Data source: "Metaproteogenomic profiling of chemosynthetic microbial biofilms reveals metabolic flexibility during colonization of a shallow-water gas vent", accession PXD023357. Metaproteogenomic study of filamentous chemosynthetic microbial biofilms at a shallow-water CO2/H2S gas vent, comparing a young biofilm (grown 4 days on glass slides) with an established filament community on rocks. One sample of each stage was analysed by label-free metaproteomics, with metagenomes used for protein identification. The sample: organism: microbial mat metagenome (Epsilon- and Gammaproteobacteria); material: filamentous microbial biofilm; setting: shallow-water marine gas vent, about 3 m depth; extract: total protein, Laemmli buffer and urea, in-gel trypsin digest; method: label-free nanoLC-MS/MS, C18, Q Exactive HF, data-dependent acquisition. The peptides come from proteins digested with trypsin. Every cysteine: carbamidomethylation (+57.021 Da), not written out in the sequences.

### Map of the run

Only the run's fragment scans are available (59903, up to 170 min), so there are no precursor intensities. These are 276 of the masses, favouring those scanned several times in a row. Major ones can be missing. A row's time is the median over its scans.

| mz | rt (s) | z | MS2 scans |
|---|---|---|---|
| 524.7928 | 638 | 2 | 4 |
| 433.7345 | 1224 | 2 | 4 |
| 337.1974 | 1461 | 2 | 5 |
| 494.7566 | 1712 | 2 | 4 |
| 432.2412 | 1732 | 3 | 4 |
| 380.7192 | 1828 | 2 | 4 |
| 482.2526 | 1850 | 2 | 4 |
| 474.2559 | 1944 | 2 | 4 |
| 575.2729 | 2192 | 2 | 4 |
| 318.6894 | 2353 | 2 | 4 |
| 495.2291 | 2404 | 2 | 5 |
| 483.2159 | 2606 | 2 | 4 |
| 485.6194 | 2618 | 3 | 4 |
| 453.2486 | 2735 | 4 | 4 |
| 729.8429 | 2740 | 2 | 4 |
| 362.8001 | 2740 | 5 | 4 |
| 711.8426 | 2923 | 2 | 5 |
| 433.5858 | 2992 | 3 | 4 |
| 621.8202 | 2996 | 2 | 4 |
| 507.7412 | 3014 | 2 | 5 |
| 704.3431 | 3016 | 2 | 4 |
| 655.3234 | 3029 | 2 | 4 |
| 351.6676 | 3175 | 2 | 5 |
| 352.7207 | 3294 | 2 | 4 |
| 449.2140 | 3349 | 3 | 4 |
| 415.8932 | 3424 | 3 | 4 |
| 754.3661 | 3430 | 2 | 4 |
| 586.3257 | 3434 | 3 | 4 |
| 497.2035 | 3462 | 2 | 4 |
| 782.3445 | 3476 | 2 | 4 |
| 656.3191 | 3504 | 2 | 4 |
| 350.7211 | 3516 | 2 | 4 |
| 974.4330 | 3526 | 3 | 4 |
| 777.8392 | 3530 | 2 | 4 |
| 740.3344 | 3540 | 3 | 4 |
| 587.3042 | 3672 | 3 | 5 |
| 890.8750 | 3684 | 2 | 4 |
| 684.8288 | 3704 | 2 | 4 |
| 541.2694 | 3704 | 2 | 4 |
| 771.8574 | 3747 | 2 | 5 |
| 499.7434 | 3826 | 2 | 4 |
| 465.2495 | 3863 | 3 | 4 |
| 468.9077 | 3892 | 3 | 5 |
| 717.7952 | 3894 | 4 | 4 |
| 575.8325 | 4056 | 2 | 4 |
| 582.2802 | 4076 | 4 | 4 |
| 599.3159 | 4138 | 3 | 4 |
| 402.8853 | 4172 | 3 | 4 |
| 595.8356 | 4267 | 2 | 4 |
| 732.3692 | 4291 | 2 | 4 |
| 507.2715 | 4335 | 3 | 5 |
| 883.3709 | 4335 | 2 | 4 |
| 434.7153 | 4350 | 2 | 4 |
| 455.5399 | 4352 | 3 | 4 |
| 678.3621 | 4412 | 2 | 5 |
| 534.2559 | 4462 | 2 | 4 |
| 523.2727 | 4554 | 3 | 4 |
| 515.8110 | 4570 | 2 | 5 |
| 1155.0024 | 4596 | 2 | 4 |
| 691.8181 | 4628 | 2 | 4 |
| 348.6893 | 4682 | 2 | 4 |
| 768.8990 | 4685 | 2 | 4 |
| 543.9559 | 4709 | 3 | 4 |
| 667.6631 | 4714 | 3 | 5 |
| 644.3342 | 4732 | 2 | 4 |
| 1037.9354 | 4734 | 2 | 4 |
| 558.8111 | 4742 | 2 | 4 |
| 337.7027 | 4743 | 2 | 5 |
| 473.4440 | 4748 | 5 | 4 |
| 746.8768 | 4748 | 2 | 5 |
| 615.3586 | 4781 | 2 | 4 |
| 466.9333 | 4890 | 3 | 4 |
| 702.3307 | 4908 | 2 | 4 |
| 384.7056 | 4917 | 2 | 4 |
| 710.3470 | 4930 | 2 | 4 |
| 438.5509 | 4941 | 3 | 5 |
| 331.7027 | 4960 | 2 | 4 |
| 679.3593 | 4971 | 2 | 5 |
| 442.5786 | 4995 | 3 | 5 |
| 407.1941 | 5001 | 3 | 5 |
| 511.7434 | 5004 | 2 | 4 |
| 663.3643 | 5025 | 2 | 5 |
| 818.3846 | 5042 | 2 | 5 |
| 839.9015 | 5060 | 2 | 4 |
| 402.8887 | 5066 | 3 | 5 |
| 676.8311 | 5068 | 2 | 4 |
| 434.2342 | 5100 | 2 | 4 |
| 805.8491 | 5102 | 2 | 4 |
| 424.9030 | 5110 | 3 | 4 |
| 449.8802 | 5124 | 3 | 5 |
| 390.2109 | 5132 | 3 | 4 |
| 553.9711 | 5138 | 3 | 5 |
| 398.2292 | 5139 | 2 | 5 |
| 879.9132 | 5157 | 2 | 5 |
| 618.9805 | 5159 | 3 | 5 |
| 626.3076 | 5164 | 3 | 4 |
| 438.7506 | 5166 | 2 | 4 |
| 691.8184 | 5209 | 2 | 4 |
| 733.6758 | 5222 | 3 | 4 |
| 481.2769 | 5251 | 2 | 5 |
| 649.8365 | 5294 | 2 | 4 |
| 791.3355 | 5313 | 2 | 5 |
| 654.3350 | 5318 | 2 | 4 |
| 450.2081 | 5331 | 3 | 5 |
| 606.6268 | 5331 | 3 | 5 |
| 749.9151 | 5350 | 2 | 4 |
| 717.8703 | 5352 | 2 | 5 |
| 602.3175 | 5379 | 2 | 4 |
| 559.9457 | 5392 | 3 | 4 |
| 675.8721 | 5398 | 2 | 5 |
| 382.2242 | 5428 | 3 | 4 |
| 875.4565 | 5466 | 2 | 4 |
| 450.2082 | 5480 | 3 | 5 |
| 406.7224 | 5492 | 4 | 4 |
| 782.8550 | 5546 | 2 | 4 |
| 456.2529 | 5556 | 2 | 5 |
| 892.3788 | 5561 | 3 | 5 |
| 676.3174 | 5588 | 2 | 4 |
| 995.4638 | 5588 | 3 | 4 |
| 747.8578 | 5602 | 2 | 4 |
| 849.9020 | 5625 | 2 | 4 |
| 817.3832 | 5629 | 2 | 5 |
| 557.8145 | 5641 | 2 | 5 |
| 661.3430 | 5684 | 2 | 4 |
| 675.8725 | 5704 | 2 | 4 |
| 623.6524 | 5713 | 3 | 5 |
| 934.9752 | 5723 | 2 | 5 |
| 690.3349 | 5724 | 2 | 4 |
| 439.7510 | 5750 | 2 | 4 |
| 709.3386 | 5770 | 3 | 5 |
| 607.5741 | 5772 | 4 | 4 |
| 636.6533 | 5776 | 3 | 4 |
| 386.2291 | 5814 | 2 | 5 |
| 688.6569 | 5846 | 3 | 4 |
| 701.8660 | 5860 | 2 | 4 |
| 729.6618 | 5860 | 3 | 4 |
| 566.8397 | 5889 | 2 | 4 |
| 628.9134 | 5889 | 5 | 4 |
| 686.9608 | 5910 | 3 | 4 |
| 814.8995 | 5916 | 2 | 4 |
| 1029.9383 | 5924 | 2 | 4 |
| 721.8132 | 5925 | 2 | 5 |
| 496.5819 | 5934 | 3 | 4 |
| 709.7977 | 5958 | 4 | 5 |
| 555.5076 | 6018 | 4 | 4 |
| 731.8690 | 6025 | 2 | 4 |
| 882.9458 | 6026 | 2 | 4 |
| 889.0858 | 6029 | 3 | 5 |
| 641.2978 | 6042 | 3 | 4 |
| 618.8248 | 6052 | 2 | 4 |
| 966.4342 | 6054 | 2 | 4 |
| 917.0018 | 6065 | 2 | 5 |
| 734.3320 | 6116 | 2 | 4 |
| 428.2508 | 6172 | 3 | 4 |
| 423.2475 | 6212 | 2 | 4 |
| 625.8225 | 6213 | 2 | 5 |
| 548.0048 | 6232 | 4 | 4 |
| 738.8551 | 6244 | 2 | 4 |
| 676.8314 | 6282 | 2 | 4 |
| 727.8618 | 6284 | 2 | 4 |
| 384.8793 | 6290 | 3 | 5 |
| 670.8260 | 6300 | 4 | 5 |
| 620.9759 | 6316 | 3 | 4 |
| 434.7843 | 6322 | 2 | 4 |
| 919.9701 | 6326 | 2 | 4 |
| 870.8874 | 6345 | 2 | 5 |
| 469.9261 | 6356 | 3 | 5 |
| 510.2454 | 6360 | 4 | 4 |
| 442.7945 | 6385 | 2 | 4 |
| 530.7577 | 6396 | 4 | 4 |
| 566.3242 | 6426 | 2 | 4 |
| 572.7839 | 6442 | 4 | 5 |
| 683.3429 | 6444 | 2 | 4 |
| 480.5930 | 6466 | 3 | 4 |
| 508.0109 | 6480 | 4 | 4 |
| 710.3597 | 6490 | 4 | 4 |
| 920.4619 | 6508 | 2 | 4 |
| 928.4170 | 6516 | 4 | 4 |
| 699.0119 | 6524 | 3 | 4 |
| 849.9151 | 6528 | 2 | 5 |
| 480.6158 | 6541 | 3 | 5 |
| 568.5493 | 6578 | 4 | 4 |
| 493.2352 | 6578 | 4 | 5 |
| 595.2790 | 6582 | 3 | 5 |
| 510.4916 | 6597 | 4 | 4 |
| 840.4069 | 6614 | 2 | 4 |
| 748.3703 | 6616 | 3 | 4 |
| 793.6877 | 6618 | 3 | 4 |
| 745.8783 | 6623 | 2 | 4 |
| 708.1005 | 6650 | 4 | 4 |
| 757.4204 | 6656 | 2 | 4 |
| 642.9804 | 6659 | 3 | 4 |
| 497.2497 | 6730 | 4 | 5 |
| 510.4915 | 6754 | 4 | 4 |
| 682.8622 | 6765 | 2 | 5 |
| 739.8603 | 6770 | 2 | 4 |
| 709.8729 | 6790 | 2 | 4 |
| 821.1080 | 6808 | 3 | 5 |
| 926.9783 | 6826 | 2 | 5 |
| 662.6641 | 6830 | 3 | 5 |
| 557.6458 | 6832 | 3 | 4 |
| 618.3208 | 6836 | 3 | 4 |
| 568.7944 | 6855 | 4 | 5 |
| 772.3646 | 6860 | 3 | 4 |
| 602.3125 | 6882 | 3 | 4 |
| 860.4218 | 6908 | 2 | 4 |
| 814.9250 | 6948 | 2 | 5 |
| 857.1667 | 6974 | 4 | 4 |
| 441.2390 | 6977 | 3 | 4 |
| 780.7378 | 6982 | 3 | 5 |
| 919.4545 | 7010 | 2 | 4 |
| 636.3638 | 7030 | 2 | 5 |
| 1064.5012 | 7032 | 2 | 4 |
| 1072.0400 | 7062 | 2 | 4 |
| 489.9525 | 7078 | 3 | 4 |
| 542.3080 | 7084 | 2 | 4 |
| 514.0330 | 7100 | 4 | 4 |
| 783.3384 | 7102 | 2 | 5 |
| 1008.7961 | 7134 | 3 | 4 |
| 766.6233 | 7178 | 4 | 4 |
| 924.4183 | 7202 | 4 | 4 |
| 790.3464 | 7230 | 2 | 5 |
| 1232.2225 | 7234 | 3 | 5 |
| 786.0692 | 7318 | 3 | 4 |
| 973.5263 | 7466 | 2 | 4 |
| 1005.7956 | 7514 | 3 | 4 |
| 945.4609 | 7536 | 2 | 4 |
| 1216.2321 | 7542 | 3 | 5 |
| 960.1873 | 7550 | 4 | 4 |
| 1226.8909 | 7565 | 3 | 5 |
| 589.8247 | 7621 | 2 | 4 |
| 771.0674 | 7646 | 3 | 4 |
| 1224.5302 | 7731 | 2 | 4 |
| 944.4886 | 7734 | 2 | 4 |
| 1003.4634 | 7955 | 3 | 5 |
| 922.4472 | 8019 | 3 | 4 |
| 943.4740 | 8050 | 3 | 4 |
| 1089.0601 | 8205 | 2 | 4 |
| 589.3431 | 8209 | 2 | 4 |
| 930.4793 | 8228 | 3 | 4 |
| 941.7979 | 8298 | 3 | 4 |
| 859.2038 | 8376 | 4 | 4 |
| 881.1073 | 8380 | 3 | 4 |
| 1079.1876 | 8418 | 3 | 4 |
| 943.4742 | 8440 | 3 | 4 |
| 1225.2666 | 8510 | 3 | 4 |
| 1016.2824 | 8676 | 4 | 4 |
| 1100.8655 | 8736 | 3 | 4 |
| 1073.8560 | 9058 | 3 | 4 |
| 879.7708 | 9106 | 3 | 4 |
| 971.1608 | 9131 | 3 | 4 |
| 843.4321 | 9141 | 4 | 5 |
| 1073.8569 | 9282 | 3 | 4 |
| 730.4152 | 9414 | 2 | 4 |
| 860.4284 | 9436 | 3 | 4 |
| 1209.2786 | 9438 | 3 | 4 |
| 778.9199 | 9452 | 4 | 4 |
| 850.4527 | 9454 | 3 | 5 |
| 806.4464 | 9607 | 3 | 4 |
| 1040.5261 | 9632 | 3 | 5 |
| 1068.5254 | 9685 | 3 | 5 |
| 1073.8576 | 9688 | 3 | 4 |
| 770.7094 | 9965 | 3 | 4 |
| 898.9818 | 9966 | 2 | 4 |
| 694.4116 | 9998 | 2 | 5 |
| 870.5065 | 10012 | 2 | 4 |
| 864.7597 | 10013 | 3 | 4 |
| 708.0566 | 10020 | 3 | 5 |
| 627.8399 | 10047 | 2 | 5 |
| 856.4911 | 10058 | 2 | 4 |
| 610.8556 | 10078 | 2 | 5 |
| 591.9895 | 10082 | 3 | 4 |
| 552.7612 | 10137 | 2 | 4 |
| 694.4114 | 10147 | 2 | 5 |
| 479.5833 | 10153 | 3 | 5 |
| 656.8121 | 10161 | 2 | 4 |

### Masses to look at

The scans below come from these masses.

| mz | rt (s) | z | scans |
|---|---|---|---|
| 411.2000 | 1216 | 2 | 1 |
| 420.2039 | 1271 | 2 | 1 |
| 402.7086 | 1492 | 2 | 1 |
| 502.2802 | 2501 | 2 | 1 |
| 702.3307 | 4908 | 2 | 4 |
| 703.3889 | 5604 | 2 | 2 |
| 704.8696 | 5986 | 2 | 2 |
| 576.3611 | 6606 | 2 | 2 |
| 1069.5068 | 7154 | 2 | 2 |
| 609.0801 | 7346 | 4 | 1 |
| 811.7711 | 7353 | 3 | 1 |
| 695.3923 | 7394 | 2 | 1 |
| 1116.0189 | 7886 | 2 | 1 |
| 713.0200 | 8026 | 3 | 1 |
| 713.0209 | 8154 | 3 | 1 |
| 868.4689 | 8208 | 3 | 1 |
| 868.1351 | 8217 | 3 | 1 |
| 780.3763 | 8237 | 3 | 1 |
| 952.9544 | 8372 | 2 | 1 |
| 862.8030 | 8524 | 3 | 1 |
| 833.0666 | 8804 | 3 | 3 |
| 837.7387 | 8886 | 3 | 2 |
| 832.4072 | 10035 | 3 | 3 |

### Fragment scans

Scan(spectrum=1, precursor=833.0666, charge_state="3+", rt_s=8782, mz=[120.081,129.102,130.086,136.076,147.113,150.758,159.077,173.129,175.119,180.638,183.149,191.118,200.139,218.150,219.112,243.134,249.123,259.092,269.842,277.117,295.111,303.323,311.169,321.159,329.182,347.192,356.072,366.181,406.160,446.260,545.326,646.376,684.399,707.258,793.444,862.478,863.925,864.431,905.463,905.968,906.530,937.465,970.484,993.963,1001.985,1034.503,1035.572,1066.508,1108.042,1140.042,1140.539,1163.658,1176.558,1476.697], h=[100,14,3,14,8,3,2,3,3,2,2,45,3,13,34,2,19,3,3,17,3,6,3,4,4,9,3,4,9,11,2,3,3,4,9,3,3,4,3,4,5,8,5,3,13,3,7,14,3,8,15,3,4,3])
Sequences that fit:
* FAFEEFM[Oxidation]TDEAKELFTVVEAK: 0.99
Identified fragments:
m/z 120.081: F immonium
m/z 191.118: a2
m/z 219.112: b2
m/z 249.123: int. FT
m/z 277.117: int. FE
m/z 1140.539: y19(2+) iso1
m/z 129.102: y1-H2O
m/z 1066.508: y18(2+)
m/z 1001.985: y17(2+)
m/z 218.150: y2
m/z 446.260: y4
m/z 406.160: int. FEE
m/z 793.444: y7
m/z 347.192: y3
m/z 1140.042: y19(2+)
m/z 147.113: y1
m/z 937.465: y16(2+)
m/z 1035.572: y9
m/z 906.530: y8
m/z 905.968: y16-CH4SO(2+) iso1
m/z 329.182: y3-H2O
m/z 366.181: b3
m/z 864.431: y15(2+) iso1
m/z 1163.658: y10
m/z 1108.042: y19-CH4SO(2+)
m/z 646.376: y6
m/z 905.463: y16-CH4SO(2+)
m/z 130.086: y1-NH3
m/z 863.925: y15(2+)
m/z 200.139: y2-H2O
m/z 1034.503: y18-CH4SO(2+)
m/z 295.111: int. FM[Oxidation]
m/z 259.092: int. EE
m/z 545.326: y5
m/z 243.134: int. EL

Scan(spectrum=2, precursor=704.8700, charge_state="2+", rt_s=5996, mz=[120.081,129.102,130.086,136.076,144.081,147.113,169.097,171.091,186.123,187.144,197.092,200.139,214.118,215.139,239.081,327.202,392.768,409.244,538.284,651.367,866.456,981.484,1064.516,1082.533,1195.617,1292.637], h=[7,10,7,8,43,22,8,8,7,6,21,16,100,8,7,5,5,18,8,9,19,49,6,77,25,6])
Sequences that fit:
* VNLTTNS[Formyl]LEYVK: 0.45
* VNLTT[Formyl]NSLEYVK: 0.40
Identified fragments (top candidate):
m/z 214.118: b2
m/z 1082.533: y9
m/z 981.484: y8
m/z 1195.617: y10
m/z 147.113: y1
m/z 197.092: b2-NH3
m/z 409.244: y3
m/z 129.102: y1-H2O
m/z 651.367: y5
m/z 538.284: y4
m/z 215.139: int. LT
m/z 136.076: Y immonium
m/z 130.086: y1-NH3
m/z 186.123: a2
m/z 187.144: int. LT-CO
m/z 1292.637: y11-NH3
m/z 1064.516: y9-H2O
m/z 327.202: b3

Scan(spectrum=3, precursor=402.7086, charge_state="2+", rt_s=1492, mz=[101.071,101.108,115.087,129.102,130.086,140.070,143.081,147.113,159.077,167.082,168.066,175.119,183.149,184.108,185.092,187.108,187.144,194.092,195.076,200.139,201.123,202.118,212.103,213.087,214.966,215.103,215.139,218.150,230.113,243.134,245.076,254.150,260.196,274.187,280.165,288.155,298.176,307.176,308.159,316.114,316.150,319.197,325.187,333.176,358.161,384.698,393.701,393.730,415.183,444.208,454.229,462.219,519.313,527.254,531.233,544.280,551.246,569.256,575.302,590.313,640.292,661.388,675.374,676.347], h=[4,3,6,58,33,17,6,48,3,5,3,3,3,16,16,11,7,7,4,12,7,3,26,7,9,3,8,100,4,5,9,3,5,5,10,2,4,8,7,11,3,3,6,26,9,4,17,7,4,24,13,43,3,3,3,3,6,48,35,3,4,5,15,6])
Sequences that fit:
* QTIQ[Deamidated]DAK: 0.99
Identified fragments:
m/z 218.150: y2
m/z 129.102: y1-H2O
m/z 147.113: y1
m/z 569.256: b5-H2O
m/z 462.219: y4
m/z 575.302: y5
m/z 130.086: y1-NH3
m/z 333.176: y3
m/z 212.103: b2-H2O
m/z 444.208: y4-H2O
m/z 393.701: precursor-H2O(2+)
m/z 454.229: b4-H2O
m/z 200.139: y2-H2O
m/z 316.114: int. Q[Deamidated]DA
m/z 358.161: int. IQ[Deamidated]D
m/z 245.076: int. Q[Deamidated]D
m/z 215.139: int. TI
m/z 187.144: int. TI-CO
m/z 201.123: y2-NH3
m/z 213.087: b2-NH3
m/z 676.347: y6
m/z 325.187: b3-H2O
m/z 243.134: int. IQ[Deamidated]
m/z 640.292: b6-H2O
m/z 101.071: a1
m/z 230.113: b2
m/z 202.118: a2
m/z 316.150: y3-NH3
m/z 101.108: K immonium
m/z 288.155: y5(2+)

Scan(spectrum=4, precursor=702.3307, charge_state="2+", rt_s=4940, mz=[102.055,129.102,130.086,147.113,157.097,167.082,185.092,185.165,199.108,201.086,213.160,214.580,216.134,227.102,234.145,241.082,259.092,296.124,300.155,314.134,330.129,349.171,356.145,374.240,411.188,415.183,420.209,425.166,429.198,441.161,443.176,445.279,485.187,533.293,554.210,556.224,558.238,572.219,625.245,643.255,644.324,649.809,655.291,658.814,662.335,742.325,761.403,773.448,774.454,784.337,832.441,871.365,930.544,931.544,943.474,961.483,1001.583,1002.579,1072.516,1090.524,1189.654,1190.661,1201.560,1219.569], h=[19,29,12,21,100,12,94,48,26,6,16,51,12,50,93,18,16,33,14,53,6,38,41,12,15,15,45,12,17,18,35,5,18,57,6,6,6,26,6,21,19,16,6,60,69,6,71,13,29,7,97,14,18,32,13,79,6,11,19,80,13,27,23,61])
Sequences that fit:
* SPEEEAVELADSK: 0.99
Identified fragments:
m/z 157.097: a2
m/z 832.441: y8
m/z 185.092: b2
m/z 234.145: y2
m/z 1090.524: y10
m/z 961.483: y9
m/z 761.403: y7
m/z 662.335: y6
m/z 1219.569: y11
m/z 658.814: y12(2+)
m/z 533.293: y5
m/z 314.134: b3
m/z 227.102: int. PE
m/z 420.209: y4
m/z 356.145: int. PEE
m/z 349.171: y3
m/z 443.176: b4
m/z 296.124: b3-H2O
m/z 129.102: y1-H2O
m/z 572.219: b5
m/z 199.108: int. PE-CO
m/z 1201.560: y11-H2O
m/z 643.255: b6
m/z 147.113: y1
m/z 1072.516: y10-H2O
m/z 102.055: E immonium
m/z 644.324: y6-H2O
m/z 241.082: int. EE-H2O
m/z 485.187: int. PEEE
m/z 429.198: int. EEAV
m/z 259.092: int. EE
m/z 649.809: y12-H2O(2+)
m/z 415.183: a4
m/z 300.155: int. EAV
m/z 871.365: b8
m/z 943.474: y9-H2O
m/z 167.082: b2-H2O
m/z 425.166: b4-H2O
m/z 216.134: y2-H2O
m/z 130.086: y1-NH3
m/z 625.245: b6-H2O
m/z 742.325: b7
m/z 556.224: int. PEEEA
m/z 201.086: int. EA
m/z 330.129: int. EEA
m/z 554.210: b5-H2O
m/z 655.291: int. PEEEAV

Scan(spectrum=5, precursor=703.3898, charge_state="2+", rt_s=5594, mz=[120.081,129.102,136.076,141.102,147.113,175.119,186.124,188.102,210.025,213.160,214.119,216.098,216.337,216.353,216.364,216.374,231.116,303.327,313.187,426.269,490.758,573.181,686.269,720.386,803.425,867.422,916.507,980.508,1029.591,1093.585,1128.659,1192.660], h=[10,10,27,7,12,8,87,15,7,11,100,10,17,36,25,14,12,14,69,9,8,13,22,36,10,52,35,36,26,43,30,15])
Sequences that fit:
* NVVLIM[Oxidation]TSNLGTK: 0.99
Identified fragments:
m/z 214.119: b2
m/z 186.124: a2
m/z 313.187: b3
m/z 867.422: y8
m/z 1093.585: y10
m/z 980.508: y9
m/z 720.386: y7
m/z 916.507: y9-CH4SO
m/z 1128.659: y11-CH4SO
m/z 1029.591: y10-CH4SO
m/z 1192.660: y11
m/z 147.113: y1
m/z 213.160: int. VL
m/z 129.102: y1-H2O
m/z 803.425: y8-CH4SO
m/z 426.269: b4
m/z 490.758: y9(2+)

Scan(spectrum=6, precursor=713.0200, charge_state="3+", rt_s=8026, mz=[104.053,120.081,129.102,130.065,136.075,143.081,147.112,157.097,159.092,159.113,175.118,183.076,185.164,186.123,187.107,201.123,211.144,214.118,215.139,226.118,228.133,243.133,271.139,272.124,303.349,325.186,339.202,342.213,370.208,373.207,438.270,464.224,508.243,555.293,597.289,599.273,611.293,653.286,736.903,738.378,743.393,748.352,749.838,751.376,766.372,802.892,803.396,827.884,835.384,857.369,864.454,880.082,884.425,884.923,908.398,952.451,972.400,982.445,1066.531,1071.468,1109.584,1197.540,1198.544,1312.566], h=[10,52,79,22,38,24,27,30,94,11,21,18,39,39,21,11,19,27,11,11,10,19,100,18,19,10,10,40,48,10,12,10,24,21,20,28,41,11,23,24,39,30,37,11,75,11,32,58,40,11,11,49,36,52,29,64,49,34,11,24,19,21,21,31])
Sequences that fit:
* GVNVIGVSVDSQFSHFAW[Dioxidation]R: 0.85
Identified fragments:
m/z 271.139: b3
m/z 159.092: W immonium
m/z 129.102: a2
m/z 827.884: y14(2+)
m/z 884.923: y15(2+) iso1
m/z 120.081: F immonium
m/z 370.208: b4
m/z 611.293: y4
m/z 342.213: a4
m/z 835.384: y6
m/z 186.123: int. VN-CO
m/z 749.838: y12(2+)
m/z 884.425: y15(2+)
m/z 982.445: y7
m/z 1312.566: y10
m/z 157.097: b2
m/z 748.352: y5
m/z 599.273: y9(2+)
m/z 214.118: int. VN
m/z 187.107: int. VS
m/z 1198.544: y9 iso1
m/z 1197.540: y9
m/z 175.118: y1
m/z 159.113: int. VS-CO
m/z 464.224: y3

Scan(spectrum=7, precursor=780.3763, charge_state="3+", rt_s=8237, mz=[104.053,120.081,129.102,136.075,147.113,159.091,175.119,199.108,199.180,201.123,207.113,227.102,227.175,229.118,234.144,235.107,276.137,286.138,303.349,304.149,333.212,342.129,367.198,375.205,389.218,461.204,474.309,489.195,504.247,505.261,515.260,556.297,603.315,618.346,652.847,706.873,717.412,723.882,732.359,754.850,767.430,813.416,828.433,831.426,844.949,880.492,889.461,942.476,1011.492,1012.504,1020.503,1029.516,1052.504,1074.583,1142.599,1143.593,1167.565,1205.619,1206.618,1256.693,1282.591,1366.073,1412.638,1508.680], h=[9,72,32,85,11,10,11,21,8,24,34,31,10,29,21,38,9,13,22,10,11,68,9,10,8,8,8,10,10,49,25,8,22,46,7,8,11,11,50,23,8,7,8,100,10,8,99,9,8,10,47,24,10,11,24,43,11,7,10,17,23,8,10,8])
Sequences that fit:
* YAAN[Deamidated]DDELAAVMGHEIAHALAR: 0.60
* YAANDDELAAVMGHEIAHALAR at M+1: 0.15
Identified fragments (top candidate):
m/z 136.075: Y immonium
m/z 235.107: b2
m/z 207.113: a2
m/z 603.315: y11(2+)
m/z 1074.583: y10
m/z 175.119: y1
m/z 723.882: y14(2+)
m/z 1206.618: y11 iso1
m/z 844.949: y16(2+)
m/z 104.053: M immonium
m/z 880.492: y8
m/z 652.847: y12(2+)
m/z 1205.619: y11

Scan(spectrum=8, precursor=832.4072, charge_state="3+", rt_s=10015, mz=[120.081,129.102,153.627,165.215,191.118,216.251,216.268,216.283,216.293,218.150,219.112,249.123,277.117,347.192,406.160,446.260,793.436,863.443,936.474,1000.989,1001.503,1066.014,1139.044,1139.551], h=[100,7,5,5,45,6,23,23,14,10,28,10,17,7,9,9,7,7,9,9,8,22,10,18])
Sequences that fit: no confident match

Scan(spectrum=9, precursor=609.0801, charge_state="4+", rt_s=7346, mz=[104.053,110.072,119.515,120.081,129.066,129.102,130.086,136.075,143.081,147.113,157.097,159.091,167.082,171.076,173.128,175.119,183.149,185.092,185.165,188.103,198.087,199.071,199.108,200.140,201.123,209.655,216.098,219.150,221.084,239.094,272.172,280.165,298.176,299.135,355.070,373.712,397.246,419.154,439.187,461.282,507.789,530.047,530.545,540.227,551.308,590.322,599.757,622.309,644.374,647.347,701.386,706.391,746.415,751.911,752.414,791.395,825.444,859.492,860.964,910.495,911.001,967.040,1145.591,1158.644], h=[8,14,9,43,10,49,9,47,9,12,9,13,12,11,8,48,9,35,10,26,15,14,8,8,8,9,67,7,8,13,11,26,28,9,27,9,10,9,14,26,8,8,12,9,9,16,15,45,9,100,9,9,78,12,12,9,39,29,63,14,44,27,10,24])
Sequences that fit:
* NTTPSIVAFTDKGEILVGESAKR: 0.99
Identified fragments:
m/z 647.347: y6
m/z 746.415: y7
m/z 216.098: b2
m/z 860.964: y16(2+)
m/z 129.102: int. VG-CO
m/z 175.119: y1
m/z 120.081: F immonium
m/z 825.444: y15(2+)
m/z 185.092: int. PS
m/z 859.492: y8
m/z 298.176: int. PSI
m/z 967.040: y18(2+)
m/z 280.165: int. PSI-H2O
m/z 188.103: a2
m/z 461.282: y4
m/z 1158.644: y11
m/z 590.322: y5
m/z 198.087: b2-H2O
m/z 910.495: y17(2+)
m/z 199.071: b2-NH3
m/z 752.414: y14(2+) iso1
m/z 751.911: y14(2+)
m/z 167.082: int. PS-H2O
m/z 397.246: int. PSIV
m/z 373.712: y7(2+)
m/z 706.391: y20(3+)
m/z 299.135: b3-H2O
m/z 157.097: int. VG
m/z 701.386: y13(2+)
m/z 200.140: int. AK
m/z 173.128: int. SI-CO
m/z 530.047: y20(4+)
m/z 201.123: int. SI
m/z 199.108: int. TP

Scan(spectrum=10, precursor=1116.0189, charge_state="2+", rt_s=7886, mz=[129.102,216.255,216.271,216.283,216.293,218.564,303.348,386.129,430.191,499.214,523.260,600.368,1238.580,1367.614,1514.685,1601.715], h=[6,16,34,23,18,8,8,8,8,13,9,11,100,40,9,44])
Sequences that fit:
* LNDSSLSFEPESSMALGSGFR: 0.90
Identified fragments:
m/z 1238.580: y12
m/z 1601.715: y15
m/z 1367.614: y13
m/z 499.214: b5-H2O
m/z 523.260: y5
m/z 1514.685: y14
m/z 430.191: b4

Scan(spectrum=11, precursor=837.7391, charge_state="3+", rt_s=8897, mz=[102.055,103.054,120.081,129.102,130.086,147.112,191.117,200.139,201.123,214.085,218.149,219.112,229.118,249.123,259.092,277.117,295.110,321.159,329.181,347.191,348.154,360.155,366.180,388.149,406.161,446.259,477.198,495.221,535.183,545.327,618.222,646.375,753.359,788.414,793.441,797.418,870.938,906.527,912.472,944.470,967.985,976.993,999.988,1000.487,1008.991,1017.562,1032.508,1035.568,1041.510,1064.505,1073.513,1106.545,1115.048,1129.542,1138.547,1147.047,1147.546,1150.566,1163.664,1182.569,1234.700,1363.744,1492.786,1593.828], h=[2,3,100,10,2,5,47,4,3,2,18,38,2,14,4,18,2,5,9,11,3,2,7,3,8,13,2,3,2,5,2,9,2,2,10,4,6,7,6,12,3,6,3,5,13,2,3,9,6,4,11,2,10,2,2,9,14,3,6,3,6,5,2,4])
Sequences that fit: no reliable match

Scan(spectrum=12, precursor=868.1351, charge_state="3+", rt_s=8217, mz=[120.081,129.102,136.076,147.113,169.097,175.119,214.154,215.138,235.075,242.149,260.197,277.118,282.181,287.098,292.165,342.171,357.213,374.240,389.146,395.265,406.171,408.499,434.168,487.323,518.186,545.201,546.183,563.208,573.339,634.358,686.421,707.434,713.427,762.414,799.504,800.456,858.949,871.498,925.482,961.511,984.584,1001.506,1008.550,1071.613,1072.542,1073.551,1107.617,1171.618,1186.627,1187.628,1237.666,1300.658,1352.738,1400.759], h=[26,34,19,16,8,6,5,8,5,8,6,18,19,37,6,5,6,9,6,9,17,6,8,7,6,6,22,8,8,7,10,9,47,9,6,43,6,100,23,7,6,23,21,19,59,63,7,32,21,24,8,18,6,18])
Sequences that fit:
* KYPAIIILNDNEM[Oxidation]SIASPIGALSR: 0.90
Identified fragments:
m/z 871.498: y9
m/z 713.427: y7
m/z 800.456: y8
m/z 1071.613: y11
m/z 282.181: int. PAI
m/z 136.076: Y immonium
m/z 686.421: b6
m/z 395.265: int. PAII
m/z 242.149: int. IGA
m/z 573.339: b5
m/z 984.584: y10
m/z 175.119: y1
m/z 292.165: b2
m/z 357.213: y7(2+)
m/z 799.504: b7

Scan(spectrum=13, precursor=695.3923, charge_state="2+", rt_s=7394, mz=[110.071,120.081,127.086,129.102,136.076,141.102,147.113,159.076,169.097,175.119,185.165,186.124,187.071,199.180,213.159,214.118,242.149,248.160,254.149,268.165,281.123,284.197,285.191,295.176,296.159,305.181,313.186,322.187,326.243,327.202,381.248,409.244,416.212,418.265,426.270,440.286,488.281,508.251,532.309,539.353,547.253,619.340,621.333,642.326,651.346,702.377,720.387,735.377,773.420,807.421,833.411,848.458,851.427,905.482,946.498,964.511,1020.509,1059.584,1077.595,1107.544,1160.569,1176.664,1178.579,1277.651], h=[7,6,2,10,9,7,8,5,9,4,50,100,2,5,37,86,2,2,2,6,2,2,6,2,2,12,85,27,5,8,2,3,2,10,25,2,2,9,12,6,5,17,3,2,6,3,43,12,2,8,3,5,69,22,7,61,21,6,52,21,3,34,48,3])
Relative to scan 5, this peptide measures about 16.00 Da lighter. Recurring here: scan 5's b2, b3, b4, y1 and y7. Moved by the same mass: that scan's y8 to 851.427, y9 to 964.511, y10 to 1077.595, y11 to 1176.664.
Sequences that fit:
* NVVLIMTSNLGTK: 0.99
Identified fragments:
m/z 186.124: a2
m/z 214.118: b2
m/z 313.186: b3
m/z 851.427: y8
m/z 964.511: y9
m/z 1077.595: y10
m/z 185.165: int. VL-CO
m/z 720.387: y7
m/z 213.159: int. VL
m/z 1176.664: y11
m/z 426.270: b4
m/z 619.340: y6
m/z 305.181: y3
m/z 532.309: y5
m/z 129.102: y1-H2O
m/z 418.265: y4
m/z 147.113: y1
m/z 946.498: y9-H2O
m/z 1059.584: y10-H2O
m/z 285.191: a3
m/z 539.353: b5
m/z 326.243: int. VLI
m/z 159.076: int. GT
m/z 833.411: y8-H2O
m/z 702.377: y7-H2O
m/z 409.244: b4-NH3
m/z 416.212: int. TSNL
m/z 295.176: b3-H2O
m/z 248.160: y2
m/z 296.159: b3-NH3

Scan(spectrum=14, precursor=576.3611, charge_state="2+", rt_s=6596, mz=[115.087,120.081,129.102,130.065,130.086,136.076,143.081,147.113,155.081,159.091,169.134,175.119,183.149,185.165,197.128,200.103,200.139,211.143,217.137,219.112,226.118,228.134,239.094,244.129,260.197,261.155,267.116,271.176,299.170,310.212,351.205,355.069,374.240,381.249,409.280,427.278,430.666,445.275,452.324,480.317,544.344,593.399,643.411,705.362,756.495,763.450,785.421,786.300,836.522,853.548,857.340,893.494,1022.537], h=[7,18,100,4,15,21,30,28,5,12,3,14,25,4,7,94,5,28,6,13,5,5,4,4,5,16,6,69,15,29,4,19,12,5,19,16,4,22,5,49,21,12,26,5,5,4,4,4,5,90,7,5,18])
Sequences that fit:
* AAGVPIVVAINK: 0.99
Identified fragments:
m/z 129.102: y1-H2O
m/z 200.103: b3
m/z 853.548: y8
m/z 271.176: a4
m/z 480.317: int. PIVVA
m/z 143.081: b2
m/z 310.212: int. VPI
m/z 147.113: y1
m/z 211.143: int. PI
m/z 643.411: y6
m/z 183.149: int. PI-CO
m/z 445.275: y4
m/z 544.344: y5
m/z 409.280: int. VPIV
m/z 261.155: y2
m/z 427.278: y8(2+)
m/z 299.170: b4
m/z 130.086: y1-NH3
m/z 593.399: int. PIVVAI
m/z 374.240: y3
m/z 197.128: int. VP
m/z 115.087: a2
m/z 228.134: int. IN
m/z 200.139: int. IN-CO
m/z 836.522: y8-NH3
m/z 756.495: y7
m/z 244.129: y2-NH3
m/z 169.134: int. VP-CO

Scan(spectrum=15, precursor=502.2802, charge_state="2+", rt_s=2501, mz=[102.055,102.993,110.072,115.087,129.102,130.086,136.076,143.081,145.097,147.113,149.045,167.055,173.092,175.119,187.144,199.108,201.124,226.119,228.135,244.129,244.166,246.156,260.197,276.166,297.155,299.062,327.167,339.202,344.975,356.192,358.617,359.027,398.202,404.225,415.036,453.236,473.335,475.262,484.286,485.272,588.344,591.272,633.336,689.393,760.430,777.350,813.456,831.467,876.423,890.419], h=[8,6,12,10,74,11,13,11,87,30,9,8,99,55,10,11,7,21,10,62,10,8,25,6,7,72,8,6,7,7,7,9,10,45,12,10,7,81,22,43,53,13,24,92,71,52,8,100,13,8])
Sequences that fit:
* TAAATIAGTAR: 0.99
Identified fragments:
m/z 831.467: y9
m/z 173.092: b2
m/z 689.393: y7
m/z 145.097: a2
m/z 475.262: y5
m/z 760.430: y8
m/z 244.129: b3
m/z 175.119: y1
m/z 588.344: y6
m/z 404.225: y4
m/z 226.119: b3-H2O
m/z 143.081: int. AA
m/z 115.087: int. AA-CO
m/z 398.202: b5-H2O
m/z 813.456: y9-H2O
m/z 246.156: y2
m/z 297.155: b4-H2O

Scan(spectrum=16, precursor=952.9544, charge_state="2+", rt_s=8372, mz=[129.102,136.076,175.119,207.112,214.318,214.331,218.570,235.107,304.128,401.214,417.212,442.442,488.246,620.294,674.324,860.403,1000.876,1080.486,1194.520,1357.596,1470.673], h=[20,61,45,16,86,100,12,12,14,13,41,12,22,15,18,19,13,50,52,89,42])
Sequences that fit:
* YASLIYNGYWWSPER: 0.99
Identified fragments:
m/z 1357.596: y10
m/z 136.076: Y immonium
m/z 1194.520: y9
m/z 1080.486: y8
m/z 175.119: y1
m/z 1470.673: y11
m/z 417.212: b4-H2O
m/z 488.246: y4
m/z 860.403: y6
m/z 674.324: y5
m/z 207.112: a2
m/z 304.128: b3-H2O
m/z 401.214: y3
m/z 235.107: b2

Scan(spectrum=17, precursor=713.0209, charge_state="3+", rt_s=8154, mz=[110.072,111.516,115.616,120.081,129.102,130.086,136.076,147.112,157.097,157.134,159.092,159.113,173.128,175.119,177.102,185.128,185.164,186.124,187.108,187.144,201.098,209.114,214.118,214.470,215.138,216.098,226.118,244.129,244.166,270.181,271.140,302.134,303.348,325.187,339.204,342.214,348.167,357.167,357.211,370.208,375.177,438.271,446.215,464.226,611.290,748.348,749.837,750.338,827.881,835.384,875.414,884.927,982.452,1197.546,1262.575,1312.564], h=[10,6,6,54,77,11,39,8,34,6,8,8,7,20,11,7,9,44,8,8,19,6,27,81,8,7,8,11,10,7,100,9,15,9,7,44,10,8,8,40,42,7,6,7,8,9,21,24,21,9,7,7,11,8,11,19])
Same precursor as scan 6, but 2 min later. Shared peaks include that scan's y4, y5, y6, y7, y9, y10, y12(2+) and y14(2+).
Sequences that fit:
* GVNVIGVSVDSQFSHFAW[Dioxidation]R: 0.85
Identified fragments:
m/z 271.140: b3
m/z 129.102: a2
m/z 120.081: F immonium
m/z 186.124: int. VN-CO
m/z 342.214: a4
m/z 375.177: y2-H2O
m/z 370.208: b4
m/z 157.097: b2
m/z 214.118: int. VN
m/z 750.338: y12(2+) iso1
m/z 827.881: y14(2+)
m/z 749.837: y12(2+)
m/z 175.119: y1
m/z 1312.564: y10
m/z 244.129: int. GVS
m/z 982.452: y7
m/z 110.072: H immonium
m/z 748.348: y5
m/z 835.384: y6
m/z 302.134: int. SVD
m/z 226.118: int. GVS-H2O
m/z 159.113: int. VS-CO
m/z 159.092: W immonium
m/z 611.290: y4
m/z 357.211: int. IGVS
m/z 187.108: int. VS
m/z 1197.546: y9
m/z 216.098: int. SQ
m/z 464.226: y3
m/z 270.181: int. VIG
m/z 875.414: y15-H2O(2+)
m/z 446.215: y3-H2O

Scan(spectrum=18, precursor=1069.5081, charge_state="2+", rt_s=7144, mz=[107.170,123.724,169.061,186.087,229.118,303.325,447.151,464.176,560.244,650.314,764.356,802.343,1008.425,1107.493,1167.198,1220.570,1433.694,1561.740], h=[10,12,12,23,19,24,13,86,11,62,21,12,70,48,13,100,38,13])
Sequences that fit:
* ANYDIQNVLVEDNPNYEK: 0.99
Identified fragments:
m/z 1220.570: y10
m/z 464.176: b4
m/z 1008.425: y8
m/z 650.314: y5
m/z 1107.493: y9
m/z 1433.694: y12
m/z 186.087: b2
m/z 764.356: y6
m/z 229.118: int. DI
m/z 447.151: b4-NH3
m/z 1561.740: y13
m/z 169.061: b2-NH3

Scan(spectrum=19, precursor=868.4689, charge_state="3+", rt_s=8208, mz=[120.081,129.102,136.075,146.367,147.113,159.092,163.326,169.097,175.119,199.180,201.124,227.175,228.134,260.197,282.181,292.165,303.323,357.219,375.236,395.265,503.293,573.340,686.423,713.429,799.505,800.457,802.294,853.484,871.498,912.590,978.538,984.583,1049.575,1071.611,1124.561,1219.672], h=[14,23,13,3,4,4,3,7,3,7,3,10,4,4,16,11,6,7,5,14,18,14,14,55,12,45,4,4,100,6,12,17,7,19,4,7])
Sequences that fit:
* KYPAIIILNDNEM[Oxidation]SIASPIGALSR at M+1: 0.98
Identified fragments:
m/z 871.498: y9
m/z 713.429: y7
m/z 800.457: y8
m/z 1071.611: y11
m/z 503.293: y5
m/z 984.583: y10
m/z 282.181: int. PAI
m/z 573.340: b5
m/z 686.423: b6
m/z 395.265: int. PAII
m/z 136.075: Y immonium
m/z 799.505: b7
m/z 292.165: b2
m/z 227.175: int. II
m/z 169.097: int. PA
m/z 199.180: int. II-CO
m/z 357.219: y7(2+)
m/z 912.590: b8
m/z 375.236: y3
m/z 228.134: int. LN
m/z 853.484: y9-H2O
m/z 201.124: int. SI
m/z 175.119: y1

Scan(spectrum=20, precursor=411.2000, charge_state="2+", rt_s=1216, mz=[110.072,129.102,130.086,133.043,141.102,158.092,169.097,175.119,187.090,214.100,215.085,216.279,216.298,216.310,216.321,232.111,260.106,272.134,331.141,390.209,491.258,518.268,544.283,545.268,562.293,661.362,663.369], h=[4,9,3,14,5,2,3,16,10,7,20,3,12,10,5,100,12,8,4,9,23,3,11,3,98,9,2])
Sequences that fit:
* CVATTNR: 0.90
Identified fragments:
m/z 232.111: a2
m/z 562.293: y5
m/z 491.258: y4
m/z 175.119: y1
m/z 133.043: a1
m/z 260.106: b2
m/z 544.283: y5-H2O
m/z 661.362: y6
m/z 390.209: y3
m/z 272.134: y2-NH3
m/z 331.141: b3
m/z 545.268: y5-NH3
m/z 158.092: y1-NH3

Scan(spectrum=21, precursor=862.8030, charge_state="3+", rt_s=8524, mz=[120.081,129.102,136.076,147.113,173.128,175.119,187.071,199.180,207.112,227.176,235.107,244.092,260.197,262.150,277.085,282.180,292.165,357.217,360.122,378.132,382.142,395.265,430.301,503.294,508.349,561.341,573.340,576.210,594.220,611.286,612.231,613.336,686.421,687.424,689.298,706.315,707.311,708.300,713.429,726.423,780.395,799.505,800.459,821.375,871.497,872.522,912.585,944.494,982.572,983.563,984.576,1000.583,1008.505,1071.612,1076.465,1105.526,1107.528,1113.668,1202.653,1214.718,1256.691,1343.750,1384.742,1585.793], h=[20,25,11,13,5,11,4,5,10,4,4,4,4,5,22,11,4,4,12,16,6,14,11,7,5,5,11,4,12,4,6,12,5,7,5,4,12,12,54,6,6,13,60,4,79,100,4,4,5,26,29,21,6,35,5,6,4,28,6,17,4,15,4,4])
Against scan 12, this peptide measures about 16.00 Da lighter. The peaks in common include that scan's b7, y1, y7, y7(2+), y8, y9, y10 and y11.
Sequences that fit:
* KYPAIIILNDNEMSIASPIGALSR: 0.99
Identified fragments:
m/z 871.497: y9
m/z 800.459: y8
m/z 713.429: y7
m/z 1071.612: y11
m/z 984.576: y10
m/z 395.265: int. PAII
m/z 799.505: b7
m/z 136.076: Y immonium
m/z 175.119: y1
m/z 282.180: int. PAI
m/z 573.340: b5
m/z 503.294: y5
m/z 1202.653: y12
m/z 262.150: y2
m/z 508.349: int. PAIII
m/z 686.421: b6
m/z 292.165: b2
m/z 1585.793: b14-NH3
m/z 912.585: b8
m/z 357.217: y7(2+)
m/z 1384.742: b12

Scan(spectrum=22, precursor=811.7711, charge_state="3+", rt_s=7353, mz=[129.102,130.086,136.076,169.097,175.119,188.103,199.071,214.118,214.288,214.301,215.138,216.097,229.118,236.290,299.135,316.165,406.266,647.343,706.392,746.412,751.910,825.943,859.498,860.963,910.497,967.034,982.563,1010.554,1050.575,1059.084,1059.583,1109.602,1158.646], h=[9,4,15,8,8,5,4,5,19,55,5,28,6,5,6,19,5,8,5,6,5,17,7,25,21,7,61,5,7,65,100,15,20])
The same neutral mass as scan 9, at another charge and at about the same time. Recurring here: scan 9's y7, y8, y11, y14(2+), y16(2+), y17(2+), y18(2+) and y20(3+).
Sequences that fit:
* NTTPSIVAFTDKGEILVGESAKR: 0.99
Identified fragments:
m/z 1059.583: y20(2+) iso1
m/z 1059.084: y20(2+)
m/z 216.097: b2
m/z 860.963: y16(2+)
m/z 910.497: y17(2+)
m/z 1158.646: y11
m/z 1109.602: y21(2+)
m/z 647.343: y6
m/z 175.119: y1
m/z 859.498: y8
m/z 967.034: y18(2+)
m/z 1050.575: y20-NH3(2+)
m/z 299.135: b3-H2O
m/z 746.412: y7
m/z 1010.554: y19(2+)
m/z 751.910: y14(2+)
m/z 188.103: a2
m/z 706.392: y20(3+)
m/z 199.071: b2-NH3

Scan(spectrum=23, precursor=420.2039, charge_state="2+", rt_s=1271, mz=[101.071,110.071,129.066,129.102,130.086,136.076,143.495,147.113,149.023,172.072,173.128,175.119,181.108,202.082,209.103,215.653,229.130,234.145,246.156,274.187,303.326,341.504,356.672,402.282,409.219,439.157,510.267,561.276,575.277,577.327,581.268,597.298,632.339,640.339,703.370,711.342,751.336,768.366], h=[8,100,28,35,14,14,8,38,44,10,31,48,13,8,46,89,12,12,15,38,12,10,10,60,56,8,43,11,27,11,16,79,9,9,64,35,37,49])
Sequences that fit:
* AGNSTYAR: 0.99
Identified fragments:
m/z 597.298: y5
m/z 409.219: y3
m/z 768.366: y7
m/z 175.119: y1
m/z 510.267: y4
m/z 751.336: y7-NH3
m/z 711.342: y6
m/z 129.066: b2
m/z 246.156: y2
m/z 136.076: Y immonium
m/z 229.130: y2-NH3
m/z 101.071: a2

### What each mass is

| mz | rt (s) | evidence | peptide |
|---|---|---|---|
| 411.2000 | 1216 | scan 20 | CVATTNR |
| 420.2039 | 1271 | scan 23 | AGNSTYAR |
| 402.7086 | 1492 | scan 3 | QTIQ[Deamidated]DAK |
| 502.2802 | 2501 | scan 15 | TAAATIAGTAR |
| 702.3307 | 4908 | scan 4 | SPEEEAVELADSK |
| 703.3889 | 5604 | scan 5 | NVVLIM[Oxidation]TSNLGTK |
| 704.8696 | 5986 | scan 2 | VNLTTNS[Formyl]LEYVK (site uncertain) |
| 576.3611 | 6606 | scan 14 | AAGVPIVVAINK |
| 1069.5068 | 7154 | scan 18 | ANYDIQNVLVEDNPNYEK |
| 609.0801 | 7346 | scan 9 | NTTPSIVAFTDKGEILVGESAKR |
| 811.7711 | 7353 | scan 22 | NTTPSIVAFTDKGEILVGESAKR |
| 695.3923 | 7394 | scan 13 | NVVLIMTSNLGTK |
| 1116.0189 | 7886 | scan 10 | LNDSSLSFEPESSMALGSGFR |
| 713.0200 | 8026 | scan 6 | GVNVIGVSVDSQFSHFAW[Dioxidation]R |
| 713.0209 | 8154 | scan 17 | GVNVIGVSVDSQFSHFAW[Dioxidation]R |
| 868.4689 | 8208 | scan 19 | KYPAIIILNDNEM[Oxidation]SIASPIGALSR at M+1 |
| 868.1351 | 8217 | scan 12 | KYPAIIILNDNEM[Oxidation]SIASPIGALSR |
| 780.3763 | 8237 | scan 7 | YAAN[Deamidated]DDELAAVMGHEIAHALAR (uncertain) |
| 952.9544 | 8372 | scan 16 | YASLIYNGYWWSPER |
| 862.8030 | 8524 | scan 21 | KYPAIIILNDNEMSIASPIGALSR |
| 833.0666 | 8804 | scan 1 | FAFEEFM[Oxidation]TDEAKELFTVVEAK |
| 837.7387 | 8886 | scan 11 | unassigned |
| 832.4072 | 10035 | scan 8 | unassigned |